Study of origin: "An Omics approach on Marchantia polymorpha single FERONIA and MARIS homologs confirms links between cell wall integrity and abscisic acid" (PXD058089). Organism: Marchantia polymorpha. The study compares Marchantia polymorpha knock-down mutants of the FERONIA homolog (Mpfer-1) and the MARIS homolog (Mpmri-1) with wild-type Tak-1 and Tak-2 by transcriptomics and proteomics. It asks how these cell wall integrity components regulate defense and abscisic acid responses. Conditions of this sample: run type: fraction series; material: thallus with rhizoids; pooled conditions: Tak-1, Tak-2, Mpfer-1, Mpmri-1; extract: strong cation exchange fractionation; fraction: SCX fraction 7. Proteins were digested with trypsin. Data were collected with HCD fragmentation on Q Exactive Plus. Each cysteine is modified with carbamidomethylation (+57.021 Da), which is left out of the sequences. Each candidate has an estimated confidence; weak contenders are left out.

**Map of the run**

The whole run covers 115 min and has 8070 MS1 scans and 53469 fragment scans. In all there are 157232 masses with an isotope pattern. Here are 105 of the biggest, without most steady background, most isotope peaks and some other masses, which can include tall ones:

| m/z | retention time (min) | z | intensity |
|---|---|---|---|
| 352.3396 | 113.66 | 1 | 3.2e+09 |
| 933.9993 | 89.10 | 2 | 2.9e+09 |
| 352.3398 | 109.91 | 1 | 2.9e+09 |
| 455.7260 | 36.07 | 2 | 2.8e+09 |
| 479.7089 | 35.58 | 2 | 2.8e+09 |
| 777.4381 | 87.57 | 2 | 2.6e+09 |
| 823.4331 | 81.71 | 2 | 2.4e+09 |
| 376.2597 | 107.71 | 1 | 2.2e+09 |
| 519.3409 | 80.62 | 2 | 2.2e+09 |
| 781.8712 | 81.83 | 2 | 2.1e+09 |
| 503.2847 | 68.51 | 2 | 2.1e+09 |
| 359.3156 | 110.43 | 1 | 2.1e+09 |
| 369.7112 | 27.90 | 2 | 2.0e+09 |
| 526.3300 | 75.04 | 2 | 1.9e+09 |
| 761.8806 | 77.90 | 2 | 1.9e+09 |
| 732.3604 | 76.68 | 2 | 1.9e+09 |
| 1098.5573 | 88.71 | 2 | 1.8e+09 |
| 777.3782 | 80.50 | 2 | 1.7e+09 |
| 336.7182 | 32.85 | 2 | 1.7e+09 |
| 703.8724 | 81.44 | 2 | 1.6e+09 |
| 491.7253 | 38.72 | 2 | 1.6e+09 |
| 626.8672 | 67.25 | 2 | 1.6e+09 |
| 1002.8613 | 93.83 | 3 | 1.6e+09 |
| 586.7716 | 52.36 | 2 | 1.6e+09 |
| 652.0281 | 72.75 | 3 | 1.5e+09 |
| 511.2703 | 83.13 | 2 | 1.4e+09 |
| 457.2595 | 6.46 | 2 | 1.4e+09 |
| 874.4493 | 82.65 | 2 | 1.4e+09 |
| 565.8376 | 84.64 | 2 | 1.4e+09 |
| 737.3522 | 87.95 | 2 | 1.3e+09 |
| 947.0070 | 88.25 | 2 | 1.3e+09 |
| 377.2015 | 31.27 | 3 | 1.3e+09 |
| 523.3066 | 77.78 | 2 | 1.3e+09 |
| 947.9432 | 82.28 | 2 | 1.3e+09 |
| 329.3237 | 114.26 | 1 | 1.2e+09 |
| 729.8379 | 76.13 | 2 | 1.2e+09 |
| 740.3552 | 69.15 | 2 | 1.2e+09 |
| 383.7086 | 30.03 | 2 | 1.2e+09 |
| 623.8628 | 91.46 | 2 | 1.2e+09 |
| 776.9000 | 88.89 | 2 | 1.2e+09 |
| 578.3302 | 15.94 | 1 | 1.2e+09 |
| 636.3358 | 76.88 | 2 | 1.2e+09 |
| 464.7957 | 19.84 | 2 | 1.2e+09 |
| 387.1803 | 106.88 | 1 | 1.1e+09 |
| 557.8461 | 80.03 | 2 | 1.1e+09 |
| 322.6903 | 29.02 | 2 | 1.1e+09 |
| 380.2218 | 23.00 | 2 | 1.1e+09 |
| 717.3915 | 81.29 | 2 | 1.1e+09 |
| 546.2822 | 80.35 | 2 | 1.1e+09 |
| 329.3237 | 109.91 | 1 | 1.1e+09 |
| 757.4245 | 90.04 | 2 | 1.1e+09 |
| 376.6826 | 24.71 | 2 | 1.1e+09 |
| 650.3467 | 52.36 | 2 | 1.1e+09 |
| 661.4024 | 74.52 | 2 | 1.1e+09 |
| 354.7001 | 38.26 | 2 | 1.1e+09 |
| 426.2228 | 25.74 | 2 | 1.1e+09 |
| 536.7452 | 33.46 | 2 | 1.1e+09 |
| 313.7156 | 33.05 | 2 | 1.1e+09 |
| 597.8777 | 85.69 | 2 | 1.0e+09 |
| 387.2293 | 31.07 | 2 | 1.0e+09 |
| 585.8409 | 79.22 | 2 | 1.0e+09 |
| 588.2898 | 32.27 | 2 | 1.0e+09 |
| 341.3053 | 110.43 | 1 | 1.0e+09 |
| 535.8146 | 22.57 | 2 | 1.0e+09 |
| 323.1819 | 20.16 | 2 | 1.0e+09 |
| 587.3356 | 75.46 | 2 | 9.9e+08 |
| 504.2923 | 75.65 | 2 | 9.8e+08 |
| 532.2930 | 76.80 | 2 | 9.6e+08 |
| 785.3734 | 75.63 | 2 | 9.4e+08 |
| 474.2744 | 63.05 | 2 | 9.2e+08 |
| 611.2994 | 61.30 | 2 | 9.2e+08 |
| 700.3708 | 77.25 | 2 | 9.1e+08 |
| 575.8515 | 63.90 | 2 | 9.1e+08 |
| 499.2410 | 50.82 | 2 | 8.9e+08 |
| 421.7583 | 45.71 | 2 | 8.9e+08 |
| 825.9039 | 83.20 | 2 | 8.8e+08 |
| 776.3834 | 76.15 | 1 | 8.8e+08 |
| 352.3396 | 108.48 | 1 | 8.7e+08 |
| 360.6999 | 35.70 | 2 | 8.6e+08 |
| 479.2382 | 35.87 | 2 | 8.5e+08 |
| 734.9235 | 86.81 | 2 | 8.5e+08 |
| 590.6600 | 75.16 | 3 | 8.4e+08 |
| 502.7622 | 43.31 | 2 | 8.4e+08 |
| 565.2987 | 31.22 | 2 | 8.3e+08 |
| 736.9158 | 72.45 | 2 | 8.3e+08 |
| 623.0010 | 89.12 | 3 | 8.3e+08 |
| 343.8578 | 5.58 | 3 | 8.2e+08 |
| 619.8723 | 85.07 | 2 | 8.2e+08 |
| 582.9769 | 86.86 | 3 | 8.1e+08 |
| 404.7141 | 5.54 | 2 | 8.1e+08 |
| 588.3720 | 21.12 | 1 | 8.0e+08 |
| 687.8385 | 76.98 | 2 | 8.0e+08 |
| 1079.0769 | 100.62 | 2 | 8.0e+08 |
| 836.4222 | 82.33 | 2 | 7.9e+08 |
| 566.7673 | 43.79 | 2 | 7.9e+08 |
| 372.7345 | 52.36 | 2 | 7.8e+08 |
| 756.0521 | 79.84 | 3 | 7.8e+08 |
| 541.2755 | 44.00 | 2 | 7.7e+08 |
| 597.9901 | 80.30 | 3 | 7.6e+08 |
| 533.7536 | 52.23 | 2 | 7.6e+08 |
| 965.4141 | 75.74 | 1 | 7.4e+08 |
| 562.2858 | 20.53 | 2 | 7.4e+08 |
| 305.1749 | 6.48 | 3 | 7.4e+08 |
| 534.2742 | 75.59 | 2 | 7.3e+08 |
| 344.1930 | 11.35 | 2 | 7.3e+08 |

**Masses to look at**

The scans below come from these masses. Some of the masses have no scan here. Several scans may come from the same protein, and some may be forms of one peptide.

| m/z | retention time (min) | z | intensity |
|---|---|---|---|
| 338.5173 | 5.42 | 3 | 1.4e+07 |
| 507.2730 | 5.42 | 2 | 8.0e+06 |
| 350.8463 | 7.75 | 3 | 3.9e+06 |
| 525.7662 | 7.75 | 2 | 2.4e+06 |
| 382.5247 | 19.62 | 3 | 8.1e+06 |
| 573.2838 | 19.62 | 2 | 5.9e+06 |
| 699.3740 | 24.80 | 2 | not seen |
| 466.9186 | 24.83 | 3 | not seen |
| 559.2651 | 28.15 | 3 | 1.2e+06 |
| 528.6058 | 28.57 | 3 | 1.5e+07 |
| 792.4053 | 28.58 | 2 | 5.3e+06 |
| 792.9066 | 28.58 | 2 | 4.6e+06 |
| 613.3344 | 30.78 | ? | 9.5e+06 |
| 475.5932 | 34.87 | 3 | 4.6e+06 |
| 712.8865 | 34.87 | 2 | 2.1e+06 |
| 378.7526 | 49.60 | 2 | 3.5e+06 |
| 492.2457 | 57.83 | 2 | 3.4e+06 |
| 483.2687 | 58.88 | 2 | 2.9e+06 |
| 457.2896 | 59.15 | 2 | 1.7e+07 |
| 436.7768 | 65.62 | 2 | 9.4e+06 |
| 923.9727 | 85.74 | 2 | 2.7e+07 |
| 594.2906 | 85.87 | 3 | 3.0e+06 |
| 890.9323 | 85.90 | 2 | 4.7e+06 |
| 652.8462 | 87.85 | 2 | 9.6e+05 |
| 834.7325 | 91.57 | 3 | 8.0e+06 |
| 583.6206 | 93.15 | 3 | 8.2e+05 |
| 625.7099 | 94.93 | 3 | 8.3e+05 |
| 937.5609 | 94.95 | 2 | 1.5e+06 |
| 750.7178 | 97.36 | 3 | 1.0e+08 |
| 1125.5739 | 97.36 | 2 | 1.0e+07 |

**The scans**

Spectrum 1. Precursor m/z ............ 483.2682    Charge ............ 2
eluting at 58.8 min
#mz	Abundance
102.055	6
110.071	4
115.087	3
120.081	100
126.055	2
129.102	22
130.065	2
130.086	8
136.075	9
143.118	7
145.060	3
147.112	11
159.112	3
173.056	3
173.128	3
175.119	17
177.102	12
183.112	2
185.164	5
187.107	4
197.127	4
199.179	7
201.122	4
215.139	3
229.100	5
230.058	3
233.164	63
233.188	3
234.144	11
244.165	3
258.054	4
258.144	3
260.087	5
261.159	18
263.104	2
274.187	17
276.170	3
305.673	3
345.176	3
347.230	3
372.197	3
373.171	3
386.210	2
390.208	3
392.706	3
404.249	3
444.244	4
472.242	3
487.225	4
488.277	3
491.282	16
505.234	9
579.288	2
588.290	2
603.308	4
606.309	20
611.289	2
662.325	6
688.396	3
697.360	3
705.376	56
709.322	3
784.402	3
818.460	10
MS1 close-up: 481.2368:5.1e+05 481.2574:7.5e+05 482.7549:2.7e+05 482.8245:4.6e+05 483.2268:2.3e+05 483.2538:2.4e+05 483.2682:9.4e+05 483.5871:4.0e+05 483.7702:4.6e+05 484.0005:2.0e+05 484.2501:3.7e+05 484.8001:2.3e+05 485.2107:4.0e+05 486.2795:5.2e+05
Sequence: FLVDSGLSK - firm
Protein: LysM domain-containing protein (AXG93_857s1370, A0A176WD33)
Fragment annotation: imm. F = 120.08, y1-H2O = 129.10, y1-NH3 = 130.09, int. SG = 145.06, y1 = 147.11, int. LS-CO = 173.13, int. LS-H2O = 183.11, int. LS = 201.12, a2 = 233.16, y2 = 234.14, int. SGL = 258.14, int. DSG = 260.09, b2 = 261.16, int. SGLS = 345.18, y3 = 347.23, int. DSGL = 373.17, y4 = 404.25, y5 = 491.28, y6 = 606.31, y7 = 705.38, y8 = 818.46

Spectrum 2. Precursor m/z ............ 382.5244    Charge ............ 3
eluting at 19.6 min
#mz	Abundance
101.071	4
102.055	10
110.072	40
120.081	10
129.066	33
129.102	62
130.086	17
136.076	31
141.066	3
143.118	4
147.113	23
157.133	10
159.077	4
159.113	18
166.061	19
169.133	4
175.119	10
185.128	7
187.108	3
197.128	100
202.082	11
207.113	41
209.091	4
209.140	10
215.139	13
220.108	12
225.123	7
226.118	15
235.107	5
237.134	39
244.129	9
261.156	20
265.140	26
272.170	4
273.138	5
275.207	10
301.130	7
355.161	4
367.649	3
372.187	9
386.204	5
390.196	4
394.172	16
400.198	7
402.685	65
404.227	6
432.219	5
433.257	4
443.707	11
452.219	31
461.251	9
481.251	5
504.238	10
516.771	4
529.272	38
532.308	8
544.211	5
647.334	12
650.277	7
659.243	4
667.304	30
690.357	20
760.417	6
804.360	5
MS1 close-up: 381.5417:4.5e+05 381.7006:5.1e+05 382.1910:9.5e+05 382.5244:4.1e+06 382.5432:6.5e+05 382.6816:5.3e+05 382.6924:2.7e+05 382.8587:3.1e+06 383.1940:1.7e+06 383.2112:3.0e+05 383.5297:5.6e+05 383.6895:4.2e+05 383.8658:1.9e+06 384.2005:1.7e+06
Sequence: EIVHYNENK - firm
Protein: Carboxypeptidase (Mp_4g14670, A0AAF6B9X8)
Fragment annotation: a1 = 102.06, imm. H = 110.07, y1-H2O = 129.10, y1-NH3 = 130.09, imm. Y = 136.08, y1 = 147.11, a2 = 215.14, b2-H2O = 225.12, y2-NH3 = 244.13, y2 = 261.16, y3-H2O = 372.19, y3 = 390.20, y6-NH3 2+ = 394.17, int. VHY = 400.20, y6 2+ = 402.69, y7-NH3 2+ = 443.71, y7 2+ = 452.22, b4-H2O = 461.25, y4 = 504.24, int. HYNE = 544.21, y5-NH3 = 650.28, y5 = 667.30, y6 = 804.36
Another precursor seems to contribute: IASNLDAADKK (3+), giving b2 = 185.13, y2 = 275.21, b4 = 386.20, y5 = 532.31, y6 = 647.33, y7 = 760.42

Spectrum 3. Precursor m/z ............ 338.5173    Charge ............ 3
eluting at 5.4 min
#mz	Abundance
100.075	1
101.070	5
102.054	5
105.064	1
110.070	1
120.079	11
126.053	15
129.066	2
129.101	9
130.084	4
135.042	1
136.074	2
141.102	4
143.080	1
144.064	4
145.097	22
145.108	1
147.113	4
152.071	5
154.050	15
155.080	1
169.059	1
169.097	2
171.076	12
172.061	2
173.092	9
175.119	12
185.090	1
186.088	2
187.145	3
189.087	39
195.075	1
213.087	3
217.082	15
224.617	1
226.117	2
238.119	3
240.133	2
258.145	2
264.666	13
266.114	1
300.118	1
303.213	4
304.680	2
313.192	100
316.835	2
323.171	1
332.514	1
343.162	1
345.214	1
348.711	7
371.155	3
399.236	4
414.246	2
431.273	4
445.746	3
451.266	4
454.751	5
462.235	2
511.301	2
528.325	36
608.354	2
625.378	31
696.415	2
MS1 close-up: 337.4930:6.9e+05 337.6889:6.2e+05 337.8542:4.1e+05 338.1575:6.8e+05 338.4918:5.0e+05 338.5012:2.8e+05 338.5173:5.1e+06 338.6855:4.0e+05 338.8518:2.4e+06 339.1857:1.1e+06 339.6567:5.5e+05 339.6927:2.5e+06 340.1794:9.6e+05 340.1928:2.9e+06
Sequence: SETAPPQKR - firm
Protein: Uncharacterized protein (MARPO_0042s0082, A0A2R6X1T4)
Fragment annotation: imm. Q = 101.07, imm. E = 102.05, int. AP-CO = 141.10, int. TA-CO = 145.10, int. TA-H2O = 155.08, int. AP = 169.10, int. TA = 173.09, y1 = 175.12, a2 = 189.09, b2 = 217.08, int. PQ = 226.12, y4 2+ = 264.67, b3-H2O = 300.12, y2 = 303.21, y5-NH3 2+ = 304.68, y5 2+ = 313.19, int. PPQ = 323.17, p-H2O 3+ = 332.51, y6 2+ = 348.71, b4-H2O = 371.16, y7 2+ = 399.24, y3-NH3 = 414.25, y3 = 431.27, int. PPQK = 451.27, y8-H2O 2+ = 454.75, y4-NH3 = 511.30, y4 = 528.33, y5-NH3 = 608.35, y5 = 625.38, y6 = 696.42

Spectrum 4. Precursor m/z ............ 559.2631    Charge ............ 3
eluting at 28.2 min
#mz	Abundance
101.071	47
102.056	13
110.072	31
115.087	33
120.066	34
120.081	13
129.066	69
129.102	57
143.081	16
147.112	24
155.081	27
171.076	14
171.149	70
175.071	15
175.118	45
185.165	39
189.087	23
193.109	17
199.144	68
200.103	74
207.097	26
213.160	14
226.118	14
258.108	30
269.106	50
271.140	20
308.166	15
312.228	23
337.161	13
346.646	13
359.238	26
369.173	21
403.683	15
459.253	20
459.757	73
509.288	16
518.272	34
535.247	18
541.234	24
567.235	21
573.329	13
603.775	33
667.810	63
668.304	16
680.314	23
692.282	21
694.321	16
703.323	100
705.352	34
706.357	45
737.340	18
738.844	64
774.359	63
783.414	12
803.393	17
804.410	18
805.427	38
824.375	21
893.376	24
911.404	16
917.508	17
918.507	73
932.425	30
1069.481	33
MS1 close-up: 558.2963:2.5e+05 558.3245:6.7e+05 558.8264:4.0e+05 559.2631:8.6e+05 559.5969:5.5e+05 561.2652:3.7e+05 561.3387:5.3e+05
Sequence: GAAAAGAHHEDDVDALR - firm
Protein: C3H1-type domain-containing protein (Mp_7g14310, A0AAF6BZH8)
Fragment annotation: a2 = 101.07, imm. E = 102.06, imm. H = 110.07, b2 = 129.07, y1 = 175.12, b3 = 200.10, b4 = 271.14, int. AGAH = 337.16, y3 = 359.24, y9 2+ = 535.25, y5 = 573.33, y10 2+ = 603.78, y12 2+ = 667.81, y13-H2O 2+ = 694.32, y13 2+ = 703.32, y14 2+ = 738.84, y15 2+ = 774.36, y7 = 803.39, y8 = 932.43, y9 = 1069.48
Another precursor seems to contribute: HMPNSLGSSST (2+), giving y1 = 120.07, y2 = 207.10, b2 = 269.11, b5 = 567.24, b6 = 680.31, b7 = 737.34, b9 = 911.40

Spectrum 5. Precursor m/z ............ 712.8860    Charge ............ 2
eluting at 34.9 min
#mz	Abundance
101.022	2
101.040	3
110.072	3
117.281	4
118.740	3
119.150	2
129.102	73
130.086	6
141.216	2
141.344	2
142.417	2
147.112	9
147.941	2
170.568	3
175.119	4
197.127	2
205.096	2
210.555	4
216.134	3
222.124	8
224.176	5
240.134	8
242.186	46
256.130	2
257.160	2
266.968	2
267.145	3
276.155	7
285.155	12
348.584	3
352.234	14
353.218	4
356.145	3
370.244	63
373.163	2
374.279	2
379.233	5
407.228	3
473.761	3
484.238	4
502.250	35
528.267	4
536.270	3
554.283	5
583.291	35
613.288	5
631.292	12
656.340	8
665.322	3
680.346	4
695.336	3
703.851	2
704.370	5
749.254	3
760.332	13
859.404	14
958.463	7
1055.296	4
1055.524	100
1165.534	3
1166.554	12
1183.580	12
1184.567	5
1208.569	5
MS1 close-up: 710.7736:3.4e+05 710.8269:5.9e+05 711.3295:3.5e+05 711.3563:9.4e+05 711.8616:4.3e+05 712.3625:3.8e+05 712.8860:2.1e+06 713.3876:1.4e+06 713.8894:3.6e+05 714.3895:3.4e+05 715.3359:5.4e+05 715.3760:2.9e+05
Sequence: LKQPVVEEPEEK - firm
Protein: Uncharacterized protein (AXG93_723s1190, A0A176VCH2)
Fragment annotation: y1-H2O = 129.10, y1-NH3 = 130.09, y1 = 147.11, int. PV = 197.13, b2-H2O = 224.18, b2 = 242.19, int. KQ = 257.16, y2 = 276.16, b3-H2O = 352.23, b3-NH3 = 353.22, int. EEP = 356.15, b3 = 370.24, y4-H2O = 484.24, y4 = 502.25, y9 2+ = 528.27, int. PVVEE = 554.28, y10-H2O 2+ = 583.29, y5-H2O = 613.29, y5 = 631.29, y11 2+ = 656.34, p-NH3 2+ = 704.37, y6 = 760.33, y7 = 859.40, y8 = 958.46, y9 = 1055.52, y10-NH3 = 1166.55, y10 = 1183.58

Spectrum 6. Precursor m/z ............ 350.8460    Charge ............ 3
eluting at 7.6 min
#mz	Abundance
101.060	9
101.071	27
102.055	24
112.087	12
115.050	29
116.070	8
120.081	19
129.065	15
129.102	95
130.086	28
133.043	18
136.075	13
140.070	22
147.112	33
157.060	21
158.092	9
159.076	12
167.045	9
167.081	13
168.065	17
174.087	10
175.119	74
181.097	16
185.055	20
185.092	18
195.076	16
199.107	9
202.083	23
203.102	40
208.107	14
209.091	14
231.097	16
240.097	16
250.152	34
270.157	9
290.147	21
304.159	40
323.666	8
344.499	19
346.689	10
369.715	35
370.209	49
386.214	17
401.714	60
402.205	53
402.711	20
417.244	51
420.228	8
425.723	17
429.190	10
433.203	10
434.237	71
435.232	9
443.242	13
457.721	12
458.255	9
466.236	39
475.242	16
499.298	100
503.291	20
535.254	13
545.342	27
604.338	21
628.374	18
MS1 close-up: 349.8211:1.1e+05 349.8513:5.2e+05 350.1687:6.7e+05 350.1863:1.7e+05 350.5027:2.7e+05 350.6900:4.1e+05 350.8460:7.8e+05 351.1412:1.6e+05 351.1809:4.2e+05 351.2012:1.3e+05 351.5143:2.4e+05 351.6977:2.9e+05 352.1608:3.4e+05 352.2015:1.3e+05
Sequence: TEQM(ox)KLER - firm
Protein: Uncharacterized protein (Mp_1g10200, A0AAF6ANJ5)
Fragment annotation: imm. Q = 101.07, imm. E = 102.06, imm. R-NH3 = 112.09, y1-NH3 = 158.09, y1 = 175.12, a2 = 203.10, b2 = 231.10, y2 = 304.16, y5 2+ = 346.69, y6-H2O 2+ = 401.71, y6-NH3 2+ = 402.21, y3 = 417.24, y7-CH4SO 2+ = 443.24, y7-H2O 2+ = 466.24, y7 2+ = 475.24, y4 = 545.34, y5-CH4SO = 628.37

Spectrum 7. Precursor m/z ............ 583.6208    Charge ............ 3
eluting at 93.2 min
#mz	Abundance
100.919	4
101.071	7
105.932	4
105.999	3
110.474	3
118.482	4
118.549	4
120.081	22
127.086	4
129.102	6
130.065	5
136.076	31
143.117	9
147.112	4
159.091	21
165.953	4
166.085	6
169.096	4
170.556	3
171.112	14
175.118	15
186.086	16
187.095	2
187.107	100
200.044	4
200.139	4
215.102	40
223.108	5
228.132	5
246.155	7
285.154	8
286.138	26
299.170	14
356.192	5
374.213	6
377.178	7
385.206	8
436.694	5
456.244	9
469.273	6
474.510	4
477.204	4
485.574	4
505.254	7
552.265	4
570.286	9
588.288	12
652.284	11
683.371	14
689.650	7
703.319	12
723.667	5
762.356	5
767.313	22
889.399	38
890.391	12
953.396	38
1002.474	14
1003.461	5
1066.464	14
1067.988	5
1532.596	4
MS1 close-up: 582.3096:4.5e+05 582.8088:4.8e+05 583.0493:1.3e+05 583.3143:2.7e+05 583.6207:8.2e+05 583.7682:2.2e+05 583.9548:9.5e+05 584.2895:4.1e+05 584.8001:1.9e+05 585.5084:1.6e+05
Sequence: DVAVANIIWDM(ox)MQAR - good
Protein: PROP1-like PPR domain-containing protein (Mp_7g04570, A0AAF6BW47)
Fragment annotation: imm. Q = 101.07, int. VA-CO = 143.12, imm. W = 159.09, int. VA = 171.11, y1 = 175.12, int. AN = 186.09, a2 = 187.11, int. NI-CO = 200.14, b2 = 215.10, int. NI = 228.13, y2 = 246.16, int. VAN = 285.15, b3 = 286.14, int. ANI = 299.17, int. AVAN = 356.19, y3 = 374.21, b4 = 385.21, b5 = 456.24, y7 2+ = 477.20, y4 = 505.25, b6 = 570.29, y5-CH4SO = 588.29, y5 = 652.28, b7 = 683.37, y6-CH4SO = 703.32, y6 = 767.31, y7-CH4SO = 889.40, y7 = 953.40, y8-CH4SO = 1002.47

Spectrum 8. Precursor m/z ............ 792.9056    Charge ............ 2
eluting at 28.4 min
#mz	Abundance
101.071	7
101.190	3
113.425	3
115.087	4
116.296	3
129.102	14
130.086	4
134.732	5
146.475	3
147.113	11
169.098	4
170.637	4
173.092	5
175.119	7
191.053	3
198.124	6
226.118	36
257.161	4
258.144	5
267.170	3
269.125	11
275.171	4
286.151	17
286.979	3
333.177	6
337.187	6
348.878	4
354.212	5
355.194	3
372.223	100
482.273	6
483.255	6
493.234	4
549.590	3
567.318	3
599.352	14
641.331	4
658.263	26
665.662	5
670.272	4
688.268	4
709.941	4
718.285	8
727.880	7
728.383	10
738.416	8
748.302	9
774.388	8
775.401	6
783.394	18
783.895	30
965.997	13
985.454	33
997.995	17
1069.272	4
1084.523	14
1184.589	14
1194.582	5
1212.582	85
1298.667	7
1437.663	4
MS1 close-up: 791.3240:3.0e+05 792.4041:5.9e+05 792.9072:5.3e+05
Sequence: ERPLAESSDVQPQK with an M+1 precursor - firm
Protein: Uncharacterized protein (MARPO_0042s0082, A0A2R6X1T4)
Fragment annotation: imm. Q = 101.07, y1-H2O = 129.10, y1-NH3 = 130.09, y1 = 147.11, int. QP-CO = 198.12, int. QP = 226.12, y2-H2O = 257.16, y2-NH3 = 258.14, b2-NH3 = 269.13, y2 = 275.17, b2 = 286.15, y3-H2O = 354.21, y3-NH3 = 355.19, y3 = 372.22, y4-H2O = 482.27, y4-NH3 = 483.26, b9 2+ = 493.23, b5 = 567.32, y5 = 599.35, y13 2+ = 727.88, y13 2+ isotope = 728.38, b7 = 783.39, p-NH3 2+ = 783.90, b9 = 985.45, b10 = 1084.52, y11-NH3 = 1184.59, b11-H2O = 1194.58, b11 = 1212.58, y12 = 1298.67

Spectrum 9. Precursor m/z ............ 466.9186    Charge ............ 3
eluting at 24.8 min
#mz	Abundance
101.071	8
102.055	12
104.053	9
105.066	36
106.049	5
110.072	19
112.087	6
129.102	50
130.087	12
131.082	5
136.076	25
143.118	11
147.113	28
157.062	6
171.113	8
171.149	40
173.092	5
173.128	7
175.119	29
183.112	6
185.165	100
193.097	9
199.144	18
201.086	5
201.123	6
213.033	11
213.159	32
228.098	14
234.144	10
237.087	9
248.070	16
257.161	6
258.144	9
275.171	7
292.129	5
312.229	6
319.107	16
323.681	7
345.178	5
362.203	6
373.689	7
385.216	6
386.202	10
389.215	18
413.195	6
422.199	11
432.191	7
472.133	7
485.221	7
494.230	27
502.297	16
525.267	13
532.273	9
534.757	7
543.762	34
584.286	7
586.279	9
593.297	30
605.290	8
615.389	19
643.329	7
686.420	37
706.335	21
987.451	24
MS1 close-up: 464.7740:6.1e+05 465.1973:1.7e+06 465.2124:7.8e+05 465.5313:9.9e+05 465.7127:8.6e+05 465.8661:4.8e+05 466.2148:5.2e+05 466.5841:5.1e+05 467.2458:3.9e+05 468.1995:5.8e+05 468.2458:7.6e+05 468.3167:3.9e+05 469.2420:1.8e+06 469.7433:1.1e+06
Sequence: LVVVGSHTSDQQK with an M+1 precursor - firm
Protein: AAA+ ATPase domain-containing protein (AXG93_4905s1360, A0A176VKZ2)
Fragment annotation: imm. Q = 101.07, imm. H = 110.07, y1-H2O = 129.10, y1-NH3 = 130.09, y1 = 147.11, int. VV-CO = 171.15, a2 = 185.17, int. VV = 199.14, b2 = 213.16, y2-H2O = 257.16, y2-NH3 = 258.14, y2 = 275.17, b3 = 312.23, y3-H2O = 385.22, y3-NH3 = 386.20, y7-H2O 2+ = 413.20, y7 2+ = 422.20, y9-H2O 2+ = 485.22, y9 2+ = 494.23, y10-H2O 2+ = 534.76, y10 2+ = 543.76, y11-H2O 2+ = 584.29, y11 2+ = 593.30, y5 = 605.29, y6 = 706.34, y9 = 987.45

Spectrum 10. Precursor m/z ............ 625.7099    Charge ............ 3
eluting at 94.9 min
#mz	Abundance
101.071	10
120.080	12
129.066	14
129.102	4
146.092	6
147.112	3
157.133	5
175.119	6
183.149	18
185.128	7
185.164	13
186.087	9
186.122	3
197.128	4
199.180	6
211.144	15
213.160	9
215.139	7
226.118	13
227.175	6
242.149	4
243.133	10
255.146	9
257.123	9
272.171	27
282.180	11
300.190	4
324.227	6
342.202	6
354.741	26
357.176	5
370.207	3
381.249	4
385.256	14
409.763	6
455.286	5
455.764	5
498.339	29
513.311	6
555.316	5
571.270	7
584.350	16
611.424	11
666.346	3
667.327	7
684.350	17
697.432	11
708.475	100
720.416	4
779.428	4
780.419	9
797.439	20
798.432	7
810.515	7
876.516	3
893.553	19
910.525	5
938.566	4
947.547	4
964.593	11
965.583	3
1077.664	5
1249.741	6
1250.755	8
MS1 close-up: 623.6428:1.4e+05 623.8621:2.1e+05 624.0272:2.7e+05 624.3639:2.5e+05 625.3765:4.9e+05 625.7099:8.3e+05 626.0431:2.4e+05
Sequence: IENVDLLLAGQPILIPR with an M+1 precursor - firm
Protein: LysM domain-containing protein (AXG93_857s1370, A0A176WD33)
Fragment annotation: imm. Q = 101.07, int. AG = 129.07, int. LA-CO = 157.13, y1 = 175.12, int. PI-CO = 183.15, int. LA = 185.13, int. GQ = 186.09, int. LL-CO = 199.18, int. PI = 211.14, a2 = 215.14, int. QP = 226.12, int. LL = 227.18, int. LAG = 242.15, b2 = 243.13, y2-NH3 = 255.15, int. AGQ = 257.12, y2 = 272.17, int. PIL = 324.23, int. DLL = 342.20, y6 2+ = 354.74, b3 = 357.18, int. LAGQ = 370.21, y3 = 385.26, int. DLLL = 455.29, y4 = 498.34, b5 = 571.27, y5 = 611.42, b6-H2O = 666.35, b6-NH3 = 667.33, b6 = 684.35, y6 = 708.48, b7-H2O = 779.43, b7-NH3 = 780.42, b7 = 797.44, y8 = 893.55, b8 = 910.53, y9 = 964.59

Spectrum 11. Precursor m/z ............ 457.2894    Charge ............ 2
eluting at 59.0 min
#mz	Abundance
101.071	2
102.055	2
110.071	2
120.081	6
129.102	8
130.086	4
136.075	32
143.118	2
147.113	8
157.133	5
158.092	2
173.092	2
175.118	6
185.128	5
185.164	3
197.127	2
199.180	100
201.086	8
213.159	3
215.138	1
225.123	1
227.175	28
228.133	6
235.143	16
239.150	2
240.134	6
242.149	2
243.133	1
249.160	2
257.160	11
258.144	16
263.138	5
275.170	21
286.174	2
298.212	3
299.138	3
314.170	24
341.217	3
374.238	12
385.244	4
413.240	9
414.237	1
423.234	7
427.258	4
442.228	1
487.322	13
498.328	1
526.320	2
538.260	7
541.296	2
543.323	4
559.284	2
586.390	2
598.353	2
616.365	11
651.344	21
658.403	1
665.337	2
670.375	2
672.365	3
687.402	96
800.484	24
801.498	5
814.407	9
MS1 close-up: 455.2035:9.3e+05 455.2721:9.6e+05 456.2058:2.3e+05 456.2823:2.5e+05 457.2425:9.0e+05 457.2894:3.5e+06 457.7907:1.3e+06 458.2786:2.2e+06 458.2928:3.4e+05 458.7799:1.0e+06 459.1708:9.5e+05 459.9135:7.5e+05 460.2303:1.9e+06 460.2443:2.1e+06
Sequence: LLAELVQK - firm
Protein: PROP1-like PPR domain-containing protein (Mp_7g04570, A0AAF6BW47)
Fragment annotation: imm. Q = 101.07, imm. E = 102.06, y1-H2O = 129.10, y1-NH3 = 130.09, y1 = 147.11, int. LA-CO = 157.13, int. AE-CO = 173.09, int. LA = 185.13, int. LV-CO = 185.16, a2 = 199.18, int. AE = 201.09, int. LV = 213.16, int. EL-CO = 215.14, int. EL-H2O = 225.12, b2 = 227.18, int. VQ = 228.13, int. EL = 243.13, y2-H2O = 257.16, y2-NH3 = 258.14, y2 = 275.17, b3 = 298.21, int. LAE = 314.17, int. LVQ = 341.22, y3 = 374.24, int. AELV = 413.24, b4 = 427.26, y4 = 487.32, y5-H2O = 598.35, y5 = 616.37, y6-NH3 = 670.38, y6 = 687.40, y7 = 800.48

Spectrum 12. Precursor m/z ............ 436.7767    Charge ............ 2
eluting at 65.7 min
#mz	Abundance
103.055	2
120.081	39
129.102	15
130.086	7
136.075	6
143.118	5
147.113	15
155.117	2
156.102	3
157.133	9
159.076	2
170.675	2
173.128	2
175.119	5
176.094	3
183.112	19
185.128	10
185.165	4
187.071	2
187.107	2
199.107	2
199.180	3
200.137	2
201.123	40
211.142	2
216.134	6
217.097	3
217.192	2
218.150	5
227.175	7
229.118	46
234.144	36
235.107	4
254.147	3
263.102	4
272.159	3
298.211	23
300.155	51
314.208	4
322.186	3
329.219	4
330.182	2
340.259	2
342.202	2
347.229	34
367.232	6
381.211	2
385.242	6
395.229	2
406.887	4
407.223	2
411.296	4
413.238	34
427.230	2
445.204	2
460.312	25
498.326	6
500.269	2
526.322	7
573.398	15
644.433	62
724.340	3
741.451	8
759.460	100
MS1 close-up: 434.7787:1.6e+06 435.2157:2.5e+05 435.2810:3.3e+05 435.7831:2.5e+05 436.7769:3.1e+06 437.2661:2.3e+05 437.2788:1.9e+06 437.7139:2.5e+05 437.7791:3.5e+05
Sequence: IDALLLSK - firm
Protein: Reticulon-like protein (Mp_6g03260, A0AAF6BN29)
Fragment annotation: y1-H2O = 129.10, y1-NH3 = 130.09, y1 = 147.11, int. AL-CO = 157.13, int. DA-CO = 159.08, int. AL = 185.13, int. DA = 187.07, int. LL-CO = 199.18, a2 = 201.12, y2-H2O = 216.13, int. LL = 227.18, b2 = 229.12, y2 = 234.14, a3 = 272.16, int. ALL = 298.21, b3 = 300.16, y6-NH3 2+ = 314.21, y3-H2O = 329.22, int. LLL = 340.26, y3 = 347.23, a4 = 385.24, b4-H2O = 395.23, int. ALLL = 411.30, b4 = 413.24, y4 = 460.31, a5 = 498.33, b5 = 526.32, y5 = 573.40, y6 = 644.43, y7-H2O = 741.45, y7 = 759.46

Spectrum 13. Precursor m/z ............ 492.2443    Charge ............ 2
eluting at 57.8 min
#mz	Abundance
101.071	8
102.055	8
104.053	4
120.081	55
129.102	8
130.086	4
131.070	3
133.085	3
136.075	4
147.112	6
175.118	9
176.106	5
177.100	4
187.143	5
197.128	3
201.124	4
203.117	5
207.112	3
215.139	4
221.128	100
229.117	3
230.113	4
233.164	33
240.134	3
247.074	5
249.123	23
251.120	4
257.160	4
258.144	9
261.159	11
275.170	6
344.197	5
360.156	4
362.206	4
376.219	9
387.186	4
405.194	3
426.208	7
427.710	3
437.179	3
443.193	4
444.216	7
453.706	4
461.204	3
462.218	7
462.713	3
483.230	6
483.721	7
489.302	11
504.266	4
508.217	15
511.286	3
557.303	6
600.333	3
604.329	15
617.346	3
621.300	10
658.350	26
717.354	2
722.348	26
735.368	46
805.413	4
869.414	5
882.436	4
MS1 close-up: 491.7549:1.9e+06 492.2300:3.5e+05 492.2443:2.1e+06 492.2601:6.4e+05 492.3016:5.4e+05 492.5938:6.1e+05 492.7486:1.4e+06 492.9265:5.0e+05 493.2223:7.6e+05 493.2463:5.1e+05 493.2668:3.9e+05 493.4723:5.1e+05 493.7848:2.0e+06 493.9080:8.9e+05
Sequence: TFMDLTQK - good
Protein: Uncharacterized protein (MARPO_0042s0082, A0A2R6X1T4)
Fragment annotation: imm. Q = 101.07, imm. M = 104.05, imm. F = 120.08, y1-H2O = 129.10, y1-NH3 = 130.09, y1 = 147.11, int. LT-CO = 187.14, int. LT-H2O = 197.13, int. DL-CO = 201.12, int. LT = 215.14, a2 = 221.13, int. DL = 229.12, int. TQ = 230.11, int. MD = 247.07, b2 = 249.12, y2-H2O = 257.16, y2-NH3 = 258.14, y2 = 275.17, int. MDL = 360.16, y3 = 376.22, int. MDLT = 461.20, y4 = 489.30, y5 = 604.33, y6-H2O = 717.35, y6 = 735.37, y7 = 882.44
Another precursor seems to contribute: KLDATAEELVEEK (3+), giving y3 = 405.19, y4 = 504.27, b6 = 600.33, y5 = 617.35

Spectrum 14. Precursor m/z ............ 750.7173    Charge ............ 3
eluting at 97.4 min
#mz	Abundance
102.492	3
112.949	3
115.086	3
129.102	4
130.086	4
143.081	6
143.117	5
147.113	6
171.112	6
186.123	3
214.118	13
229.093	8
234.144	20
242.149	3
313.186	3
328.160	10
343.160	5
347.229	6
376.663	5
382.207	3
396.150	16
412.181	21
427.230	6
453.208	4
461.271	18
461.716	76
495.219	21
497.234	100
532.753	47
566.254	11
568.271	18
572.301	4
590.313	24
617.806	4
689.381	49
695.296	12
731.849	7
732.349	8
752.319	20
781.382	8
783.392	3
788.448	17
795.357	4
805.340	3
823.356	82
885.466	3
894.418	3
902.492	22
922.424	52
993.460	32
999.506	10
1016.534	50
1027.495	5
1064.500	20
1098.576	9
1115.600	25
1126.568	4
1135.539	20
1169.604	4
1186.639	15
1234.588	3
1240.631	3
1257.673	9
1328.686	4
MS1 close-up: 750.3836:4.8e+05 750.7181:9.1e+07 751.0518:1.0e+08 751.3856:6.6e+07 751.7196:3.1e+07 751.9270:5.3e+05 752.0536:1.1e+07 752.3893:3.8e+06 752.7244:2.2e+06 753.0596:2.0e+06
Sequence: (ac)-SEHVAEGAVAAAVNNVVENLSK - firm
Protein: Reticulon-like protein (Mp_6g03260, A0AAF6BN29)
Fragment annotation: int. AA-CO = 115.09, y1-H2O = 129.10, y1-NH3 = 130.09, int. AA = 143.08, int. VA-CO = 143.12, y1 = 147.11, int. VA = 171.11, int. VN-CO = 186.12, int. VN = 214.12, int. NN = 229.09, y2 = 234.14, int. AVA = 242.15, int. NVV = 313.19, int. VNN = 328.16, int. VEN = 343.16, y3 = 347.23, b7 2+ = 376.66, b3 = 396.15, b8 2+ = 412.18, int. VNNV = 427.23, y4 = 461.27, b9 2+ = 461.72, b4 = 495.22, b10 2+ = 497.23, b11 2+ = 532.75, b5 = 566.25, b12 2+ = 568.27, y5-H2O = 572.30, y5 = 590.31, b13 2+ = 617.81, y6 = 689.38, b6 = 695.30, b15 2+ = 731.85, b15 2+ isotope = 732.35, b7 = 752.32, b16 2+ = 781.38, y7 = 788.45, a8 = 795.36, b8-H2O = 805.34, b8 = 823.36, y8-NH3 = 885.47, y8 = 902.49, b9 = 922.42, b10 = 993.46, y9-NH3 = 999.51, y9 = 1016.53, b11 = 1064.50, y10-NH3 = 1098.58, y10 = 1115.60, b12 = 1135.54, y11-NH3 = 1169.60, y11 = 1186.64, y12 = 1257.67

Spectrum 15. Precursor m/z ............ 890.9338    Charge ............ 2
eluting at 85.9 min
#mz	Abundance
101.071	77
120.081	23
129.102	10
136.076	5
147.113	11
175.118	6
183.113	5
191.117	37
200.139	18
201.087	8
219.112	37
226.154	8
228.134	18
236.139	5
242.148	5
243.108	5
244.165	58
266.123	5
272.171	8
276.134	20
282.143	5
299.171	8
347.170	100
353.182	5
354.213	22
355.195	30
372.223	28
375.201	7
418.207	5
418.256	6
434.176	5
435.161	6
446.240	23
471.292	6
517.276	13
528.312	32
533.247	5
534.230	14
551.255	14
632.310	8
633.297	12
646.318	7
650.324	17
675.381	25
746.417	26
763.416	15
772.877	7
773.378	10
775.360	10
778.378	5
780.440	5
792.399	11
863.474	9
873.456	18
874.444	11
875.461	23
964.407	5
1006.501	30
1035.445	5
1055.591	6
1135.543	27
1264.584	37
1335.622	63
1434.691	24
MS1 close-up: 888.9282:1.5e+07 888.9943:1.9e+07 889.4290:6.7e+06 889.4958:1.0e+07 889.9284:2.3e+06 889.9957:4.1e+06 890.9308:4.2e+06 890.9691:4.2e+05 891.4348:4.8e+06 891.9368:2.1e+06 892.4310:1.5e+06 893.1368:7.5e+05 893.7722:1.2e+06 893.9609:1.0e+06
Sequence: AFQVAEEMEAFGVQPK - firm
Protein: PROP1-like PPR domain-containing protein (Mp_7g04570, A0AAF6BW47)
Fragment annotation: imm. Q = 101.07, imm. F = 120.08, y1-H2O = 129.10, y1 = 147.11, a2 = 191.12, int. QV-CO = 200.14, int. AE = 201.09, b2 = 219.11, y2-H2O = 226.15, int. QV = 228.13, y2 = 244.17, int. FQ = 276.13, int. QVA = 299.17, b3 = 347.17, y3-H2O = 354.21, y3-NH3 = 355.20, y3 = 372.22, int. FQV = 375.20, b4 = 446.24, y4 = 471.29, b5 = 517.28, y5 = 528.31, b6 = 646.32, y6 = 675.38, y7 = 746.42, y14-H2O 2+ = 772.88, y14-H2O 2+ isotope = 773.38, b7 = 775.36, y8 = 875.46, y9 = 1006.50, b9 = 1035.45, y10 = 1135.54, y11 = 1264.58, y12 = 1335.62, y13 = 1434.69

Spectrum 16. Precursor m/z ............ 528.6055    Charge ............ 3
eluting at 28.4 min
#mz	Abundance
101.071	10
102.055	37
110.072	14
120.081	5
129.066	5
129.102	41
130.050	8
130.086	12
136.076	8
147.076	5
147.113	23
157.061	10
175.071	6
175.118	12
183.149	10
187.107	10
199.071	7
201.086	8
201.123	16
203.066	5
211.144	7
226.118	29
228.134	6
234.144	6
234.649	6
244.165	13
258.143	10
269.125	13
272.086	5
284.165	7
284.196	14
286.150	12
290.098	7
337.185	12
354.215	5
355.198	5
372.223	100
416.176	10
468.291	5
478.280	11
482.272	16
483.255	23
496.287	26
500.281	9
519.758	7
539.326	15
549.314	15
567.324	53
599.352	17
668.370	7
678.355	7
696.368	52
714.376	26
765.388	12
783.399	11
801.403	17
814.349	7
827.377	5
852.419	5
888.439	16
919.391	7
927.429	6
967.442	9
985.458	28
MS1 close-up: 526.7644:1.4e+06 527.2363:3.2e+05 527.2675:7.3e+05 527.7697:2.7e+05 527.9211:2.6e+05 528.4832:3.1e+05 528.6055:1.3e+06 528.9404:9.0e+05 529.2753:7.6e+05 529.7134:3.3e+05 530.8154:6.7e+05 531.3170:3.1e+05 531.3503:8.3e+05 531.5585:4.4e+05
Sequence: ERPLAESSDVQPQK - firm
Protein: Uncharacterized protein (MARPO_0042s0082, A0A2R6X1T4)
Fragment annotation: imm. Q = 101.07, a1 = 102.06, y1-H2O = 129.10, y1-NH3 = 130.09, int. SS-CO = 147.08, y1 = 147.11, int. SS-H2O = 157.06, int. SS = 175.07, int. PL-CO = 183.15, int. AE = 201.09, int. SD = 203.07, int. PL = 211.14, int. QP = 226.12, int. VQ = 228.13, y2-NH3 = 258.14, b2-NH3 = 269.13, int. SSD-H2O = 272.09, b5 2+ = 284.17, b2 = 286.15, int. SSD = 290.10, y3-H2O = 354.22, y3-NH3 = 355.20, y3 = 372.22, a4 = 468.29, b4-H2O = 478.28, y4-H2O = 482.27, y4-NH3 = 483.26, b4 = 496.29, y4 = 500.28, a5 = 539.33, b5-H2O = 549.31, b5 = 567.32, y5 = 599.35, a6 = 668.37, b6-H2O = 678.36, b6 = 696.37, y6 = 714.38, b7-H2O = 765.39, b7 = 783.40, y7 = 801.40, b8-H2O = 852.42, y8 = 888.44, b9-H2O = 967.44, b9 = 985.46

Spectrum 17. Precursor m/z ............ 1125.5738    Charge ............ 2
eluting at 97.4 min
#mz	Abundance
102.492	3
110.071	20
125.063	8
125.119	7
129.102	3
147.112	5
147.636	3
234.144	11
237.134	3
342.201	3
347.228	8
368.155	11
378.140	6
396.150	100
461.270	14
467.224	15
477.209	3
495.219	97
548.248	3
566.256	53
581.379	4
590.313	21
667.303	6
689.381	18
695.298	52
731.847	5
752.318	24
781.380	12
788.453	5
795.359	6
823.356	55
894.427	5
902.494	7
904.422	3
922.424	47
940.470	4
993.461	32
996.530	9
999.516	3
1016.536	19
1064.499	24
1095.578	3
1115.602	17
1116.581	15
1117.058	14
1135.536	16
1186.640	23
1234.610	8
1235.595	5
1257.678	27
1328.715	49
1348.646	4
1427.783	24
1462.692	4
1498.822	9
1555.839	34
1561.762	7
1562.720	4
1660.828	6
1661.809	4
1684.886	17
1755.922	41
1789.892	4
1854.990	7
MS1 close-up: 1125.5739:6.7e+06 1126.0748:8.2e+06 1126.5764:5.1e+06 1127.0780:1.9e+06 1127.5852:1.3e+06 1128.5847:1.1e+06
The same neutral mass as scan 14, in a different charge state and at about the same time. Shared peaks include that scan's y5, y6, y7, y8, y9, y10, y11 and y12.
Sequence: (ac)-SEHVAEGAVAAAVNNVVENLSK - firm
Protein: Reticulon-like protein (Mp_6g03260, A0AAF6BN29)
Fragment annotation: imm. H = 110.07, y1-H2O = 129.10, y1 = 147.11, y2 = 234.14, int. HV = 237.13, y3 = 347.23, a3 = 368.16, b3-H2O = 378.14, b3 = 396.15, y4 = 461.27, a4 = 467.22, b4-H2O = 477.21, b4 = 495.22, b5-H2O = 548.25, b5 = 566.26, y5 = 590.31, a6 = 667.30, y6 = 689.38, b6 = 695.30, b15 2+ = 731.85, b7 = 752.32, b16 2+ = 781.38, y7 = 788.45, a8 = 795.36, b8 = 823.36, a9 = 894.43, y8 = 902.49, b9-H2O = 904.42, b9 = 922.42, b10 = 993.46, y20 2+ = 996.53, y9-NH3 = 999.52, y9 = 1016.54, b11 = 1064.50, y10 = 1115.60, p-NH3 2+ = 1117.06, b12 = 1135.54, y11 = 1186.64, b13 = 1234.61, y12 = 1257.68, y13 = 1328.72, b14 = 1348.65, y14 = 1427.78, b15 = 1462.69, y15 = 1498.82, y16 = 1555.84, b16 = 1561.76, b17 = 1660.83, y17 = 1684.89, y18 = 1755.92, y19 = 1854.99

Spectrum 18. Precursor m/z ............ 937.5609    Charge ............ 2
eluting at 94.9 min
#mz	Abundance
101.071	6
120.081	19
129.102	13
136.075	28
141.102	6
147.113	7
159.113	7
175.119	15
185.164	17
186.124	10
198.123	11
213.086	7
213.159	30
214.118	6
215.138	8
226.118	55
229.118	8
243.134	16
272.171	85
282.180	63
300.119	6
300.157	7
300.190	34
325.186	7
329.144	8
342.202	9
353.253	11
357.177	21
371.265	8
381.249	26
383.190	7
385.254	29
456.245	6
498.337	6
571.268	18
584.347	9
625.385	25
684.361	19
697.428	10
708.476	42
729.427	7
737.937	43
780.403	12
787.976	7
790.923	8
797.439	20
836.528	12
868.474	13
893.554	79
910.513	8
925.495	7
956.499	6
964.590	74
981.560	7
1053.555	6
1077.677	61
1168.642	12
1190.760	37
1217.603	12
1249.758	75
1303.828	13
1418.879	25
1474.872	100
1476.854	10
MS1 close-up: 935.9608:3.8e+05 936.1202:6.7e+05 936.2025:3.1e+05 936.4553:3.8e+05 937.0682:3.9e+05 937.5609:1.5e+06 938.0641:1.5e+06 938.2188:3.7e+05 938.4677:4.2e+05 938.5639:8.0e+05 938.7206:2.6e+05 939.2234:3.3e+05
Sequence: IENVDLLLAGQPILIPR - firm
Protein: LysM domain-containing protein (AXG93_857s1370, A0A176WD33)
Fragment annotation: imm. Q = 101.07, y1 = 175.12, int. NV-CO = 186.12, int. QP-CO = 198.12, int. NV = 214.12, a2 = 215.14, int. QP = 226.12, int. DL = 229.12, b2 = 243.13, y2 = 272.17, int. NVD = 329.14, int. DLL = 342.20, b3 = 357.18, y3 = 385.25, b4 = 456.25, y4 = 498.34, b5 = 571.27, b6 = 684.36, y6 = 708.48, b7-NH3 = 780.40, b7 = 797.44, y7 = 836.53, y8 = 893.55, b8 = 910.51, y9 = 964.59, b9 = 981.56, y10 = 1077.68, y11 = 1190.76, y12 = 1303.83, y13 = 1418.88

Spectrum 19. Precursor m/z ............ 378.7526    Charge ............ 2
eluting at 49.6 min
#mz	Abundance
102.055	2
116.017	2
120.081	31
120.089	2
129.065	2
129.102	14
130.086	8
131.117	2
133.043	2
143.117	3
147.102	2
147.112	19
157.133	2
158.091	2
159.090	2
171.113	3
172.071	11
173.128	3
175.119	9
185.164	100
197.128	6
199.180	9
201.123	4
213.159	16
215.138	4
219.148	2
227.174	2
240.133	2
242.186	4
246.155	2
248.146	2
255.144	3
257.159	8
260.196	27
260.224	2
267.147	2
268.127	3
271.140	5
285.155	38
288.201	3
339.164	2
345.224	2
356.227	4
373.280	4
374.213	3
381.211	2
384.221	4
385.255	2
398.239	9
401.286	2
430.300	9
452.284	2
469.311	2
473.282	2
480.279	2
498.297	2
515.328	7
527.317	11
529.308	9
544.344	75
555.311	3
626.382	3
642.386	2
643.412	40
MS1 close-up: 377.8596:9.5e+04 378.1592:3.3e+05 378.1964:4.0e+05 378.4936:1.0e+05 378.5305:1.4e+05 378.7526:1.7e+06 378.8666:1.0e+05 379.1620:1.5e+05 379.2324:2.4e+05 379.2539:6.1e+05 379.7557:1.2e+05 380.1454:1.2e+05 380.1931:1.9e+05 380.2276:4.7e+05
Sequence: LVNAVLK - tentative / LVNGLLK - speculative
Another sequence also explains some of the peaks.
Protein: HECT-type E3 ubiquitin transferase (Mp_4g21620, A0AAF6BCC7), if the peptide is right
Fragment annotation (first sequence): y1-H2O = 129.10, y1-NH3 = 130.09, int. AV-CO = 143.12, y1 = 147.11, int. AV = 171.11, a2 = 185.16, b2 = 213.16, y2-H2O = 242.19, y2 = 260.20, int. VNA = 285.16, b4-NH3 = 381.21, int. VNAV = 384.22, b4 = 398.24, y4 = 430.30, b5-NH3 = 480.28, y5-NH3 = 527.32, y5 = 544.34, y6-NH3 = 626.38, y6 = 643.41

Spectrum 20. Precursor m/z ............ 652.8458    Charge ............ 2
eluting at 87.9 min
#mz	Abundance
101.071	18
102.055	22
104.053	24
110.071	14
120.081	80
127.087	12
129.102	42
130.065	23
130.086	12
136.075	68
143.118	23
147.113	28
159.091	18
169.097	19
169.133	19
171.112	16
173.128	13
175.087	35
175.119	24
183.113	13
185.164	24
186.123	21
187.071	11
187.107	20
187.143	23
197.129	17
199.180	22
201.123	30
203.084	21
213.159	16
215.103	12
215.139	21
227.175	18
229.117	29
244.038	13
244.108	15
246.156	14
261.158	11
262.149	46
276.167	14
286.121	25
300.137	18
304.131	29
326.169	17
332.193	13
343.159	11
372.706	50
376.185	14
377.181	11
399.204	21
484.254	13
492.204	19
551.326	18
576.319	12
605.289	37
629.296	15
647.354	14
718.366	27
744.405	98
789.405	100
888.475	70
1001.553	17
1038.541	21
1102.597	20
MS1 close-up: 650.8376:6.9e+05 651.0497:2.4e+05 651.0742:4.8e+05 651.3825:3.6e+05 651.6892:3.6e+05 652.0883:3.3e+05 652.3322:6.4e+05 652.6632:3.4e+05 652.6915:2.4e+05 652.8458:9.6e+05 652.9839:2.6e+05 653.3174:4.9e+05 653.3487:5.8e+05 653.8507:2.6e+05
Sequence: MATLVALLDDSR - firm
Protein: PROP1-like PPR domain-containing protein (Mp_7g04570, A0AAF6BW47)
Fragment annotation: imm. M = 104.05, a2 = 175.09, y1 = 175.12, b2 = 203.08, y2 = 262.15, b3-H2O = 286.12, b3 = 304.13, y3 = 377.18, b4-H2O = 399.20, y4 = 492.20, y5 = 605.29, y6 = 718.37, y7 = 789.41, y8 = 888.48, y9 = 1001.55, y10 = 1102.60
Another precursor seems to contribute: GWDQGIQGAEGIPAMLAGGK (3+), giving y1 = 147.11, b2 = 244.11, y4 = 332.19, y6 = 576.32, y7 = 647.35, y8 = 744.41

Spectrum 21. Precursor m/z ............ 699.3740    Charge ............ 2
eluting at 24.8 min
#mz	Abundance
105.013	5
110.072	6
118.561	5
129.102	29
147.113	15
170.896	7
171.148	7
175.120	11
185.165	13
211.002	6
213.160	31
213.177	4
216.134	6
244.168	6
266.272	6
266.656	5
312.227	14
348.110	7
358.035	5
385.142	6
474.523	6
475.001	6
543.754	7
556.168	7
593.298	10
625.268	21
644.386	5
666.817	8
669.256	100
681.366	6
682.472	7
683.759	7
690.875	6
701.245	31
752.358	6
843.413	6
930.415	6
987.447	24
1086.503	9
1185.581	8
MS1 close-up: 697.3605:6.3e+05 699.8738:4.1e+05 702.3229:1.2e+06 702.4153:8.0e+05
Sequence: LVVVGSHTSDQQK - good
Protein: AAA+ ATPase domain-containing protein (AXG93_4905s1360, A0A176VKZ2)
Fragment annotation: imm. H = 110.07, y1-H2O = 129.10, y1 = 147.11, a2 = 185.17, b2 = 213.16, b3 = 312.23, y10 2+ = 543.75, y11 2+ = 593.30, y8 = 930.42, y9 = 987.45, y10 = 1086.50, y11 = 1185.58

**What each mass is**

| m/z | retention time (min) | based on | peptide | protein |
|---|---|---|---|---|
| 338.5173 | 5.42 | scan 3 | SETAPPQKR | Uncharacterized protein (A0A2R6X1T4) |
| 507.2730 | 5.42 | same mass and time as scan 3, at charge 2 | SETAPPQKR | Uncharacterized protein (A0A2R6X1T4) |
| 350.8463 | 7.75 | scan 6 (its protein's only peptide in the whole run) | TEQM(ox)KLER | Uncharacterized protein (A0AAF6ANJ5) (rests on one peptide) |
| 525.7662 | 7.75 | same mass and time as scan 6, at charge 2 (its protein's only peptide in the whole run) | TEQM(ox)KLER | Uncharacterized protein (A0AAF6ANJ5) (rests on one peptide) |
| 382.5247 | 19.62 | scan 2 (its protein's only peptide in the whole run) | EIVHYNENK | Carboxypeptidase (A0AAF6B9X8) (rests on one peptide) |
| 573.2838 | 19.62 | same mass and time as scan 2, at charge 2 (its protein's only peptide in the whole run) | EIVHYNENK | Carboxypeptidase (A0AAF6B9X8) (rests on one peptide) |
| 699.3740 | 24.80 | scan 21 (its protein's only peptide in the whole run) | LVVVGSHTSDQQK | AAA+ ATPase domain-containing protein (A0A176VKZ2) (rests on one peptide) |
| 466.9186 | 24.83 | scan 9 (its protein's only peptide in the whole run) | LVVVGSHTSDQQK with an M+1 precursor | AAA+ ATPase domain-containing protein (A0A176VKZ2) (rests on one peptide) |
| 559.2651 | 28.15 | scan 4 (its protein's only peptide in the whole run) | GAAAAGAHHEDDVDALR | C3H1-type domain-containing protein (A0AAF6BZH8) (rests on one peptide) |
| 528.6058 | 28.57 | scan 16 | ERPLAESSDVQPQK | Uncharacterized protein (A0A2R6X1T4) |
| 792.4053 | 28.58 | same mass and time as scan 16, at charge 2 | ERPLAESSDVQPQK | Uncharacterized protein (A0A2R6X1T4) |
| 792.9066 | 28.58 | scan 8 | ERPLAESSDVQPQK with an M+1 precursor | Uncharacterized protein (A0A2R6X1T4) |
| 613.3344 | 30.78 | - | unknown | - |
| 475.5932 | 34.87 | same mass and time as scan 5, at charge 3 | LKQPVVEEPEEK | Uncharacterized protein (A0A176VCH2) |
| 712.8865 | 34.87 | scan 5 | LKQPVVEEPEEK | Uncharacterized protein (A0A176VCH2) |
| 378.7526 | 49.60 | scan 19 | LVNAVLK (uncertain) | HECT-type E3 ubiquitin transferase (A0AAF6BCC7), if the peptide is right |
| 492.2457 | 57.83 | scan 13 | TFMDLTQK | Uncharacterized protein (A0A2R6X1T4) |
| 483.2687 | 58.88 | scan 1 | FLVDSGLSK | LysM domain-containing protein (A0A176WD33) |
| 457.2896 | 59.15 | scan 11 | LLAELVQK | PROP1-like PPR domain-containing protein (A0AAF6BW47) |
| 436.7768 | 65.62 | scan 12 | IDALLLSK | Reticulon-like protein (A0AAF6BN29) |
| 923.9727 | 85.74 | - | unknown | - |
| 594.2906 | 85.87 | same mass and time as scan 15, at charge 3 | AFQVAEEMEAFGVQPK | PROP1-like PPR domain-containing protein (A0AAF6BW47) |
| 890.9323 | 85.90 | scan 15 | AFQVAEEMEAFGVQPK | PROP1-like PPR domain-containing protein (A0AAF6BW47) |
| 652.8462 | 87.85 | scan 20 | MATLVALLDDSR | PROP1-like PPR domain-containing protein (A0AAF6BW47) |
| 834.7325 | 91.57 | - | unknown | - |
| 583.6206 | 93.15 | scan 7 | DVAVANIIWDM(ox)MQAR | PROP1-like PPR domain-containing protein (A0AAF6BW47) |
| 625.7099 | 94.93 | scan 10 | IENVDLLLAGQPILIPR with an M+1 precursor | LysM domain-containing protein (A0A176WD33) |
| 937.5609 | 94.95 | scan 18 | IENVDLLLAGQPILIPR | LysM domain-containing protein (A0A176WD33) |
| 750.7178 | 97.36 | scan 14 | (ac)-SEHVAEGAVAAAVNNVVENLSK | Reticulon-like protein (A0AAF6BN29) |
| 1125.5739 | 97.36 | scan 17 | (ac)-SEHVAEGAVAAAVNNVVENLSK | Reticulon-like protein (A0AAF6BN29) |

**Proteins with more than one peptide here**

- Scans 1, 10 and 18: 2 peptides of LysM domain-containing protein (AXG93_857s1370, A0A176WD33). These scans cover residues 309-325 and 546-554 of its 613 residues.
- Scans 3, 8, 13 and 16: 3 peptides of Uncharacterized protein (MARPO_0042s0082, A0A2R6X1T4). These scans cover residues 1557-1564, 1876-1884 and 1951-1964 of its 2380 residues.
- Scans 7, 11, 15 and 20: 4 peptides of PROP1-like PPR domain-containing protein (Mp_7g04570, A0AAF6BW47). These scans cover residues 165-180, 389-396, 419-433 and 461-472 of its 542 residues.
- Scans 12, 14 and 17: 2 peptides of Reticulon-like protein (Mp_6g03260, A0AAF6BN29). These scans cover residues 2-23 and 224-231 of its 243 residues.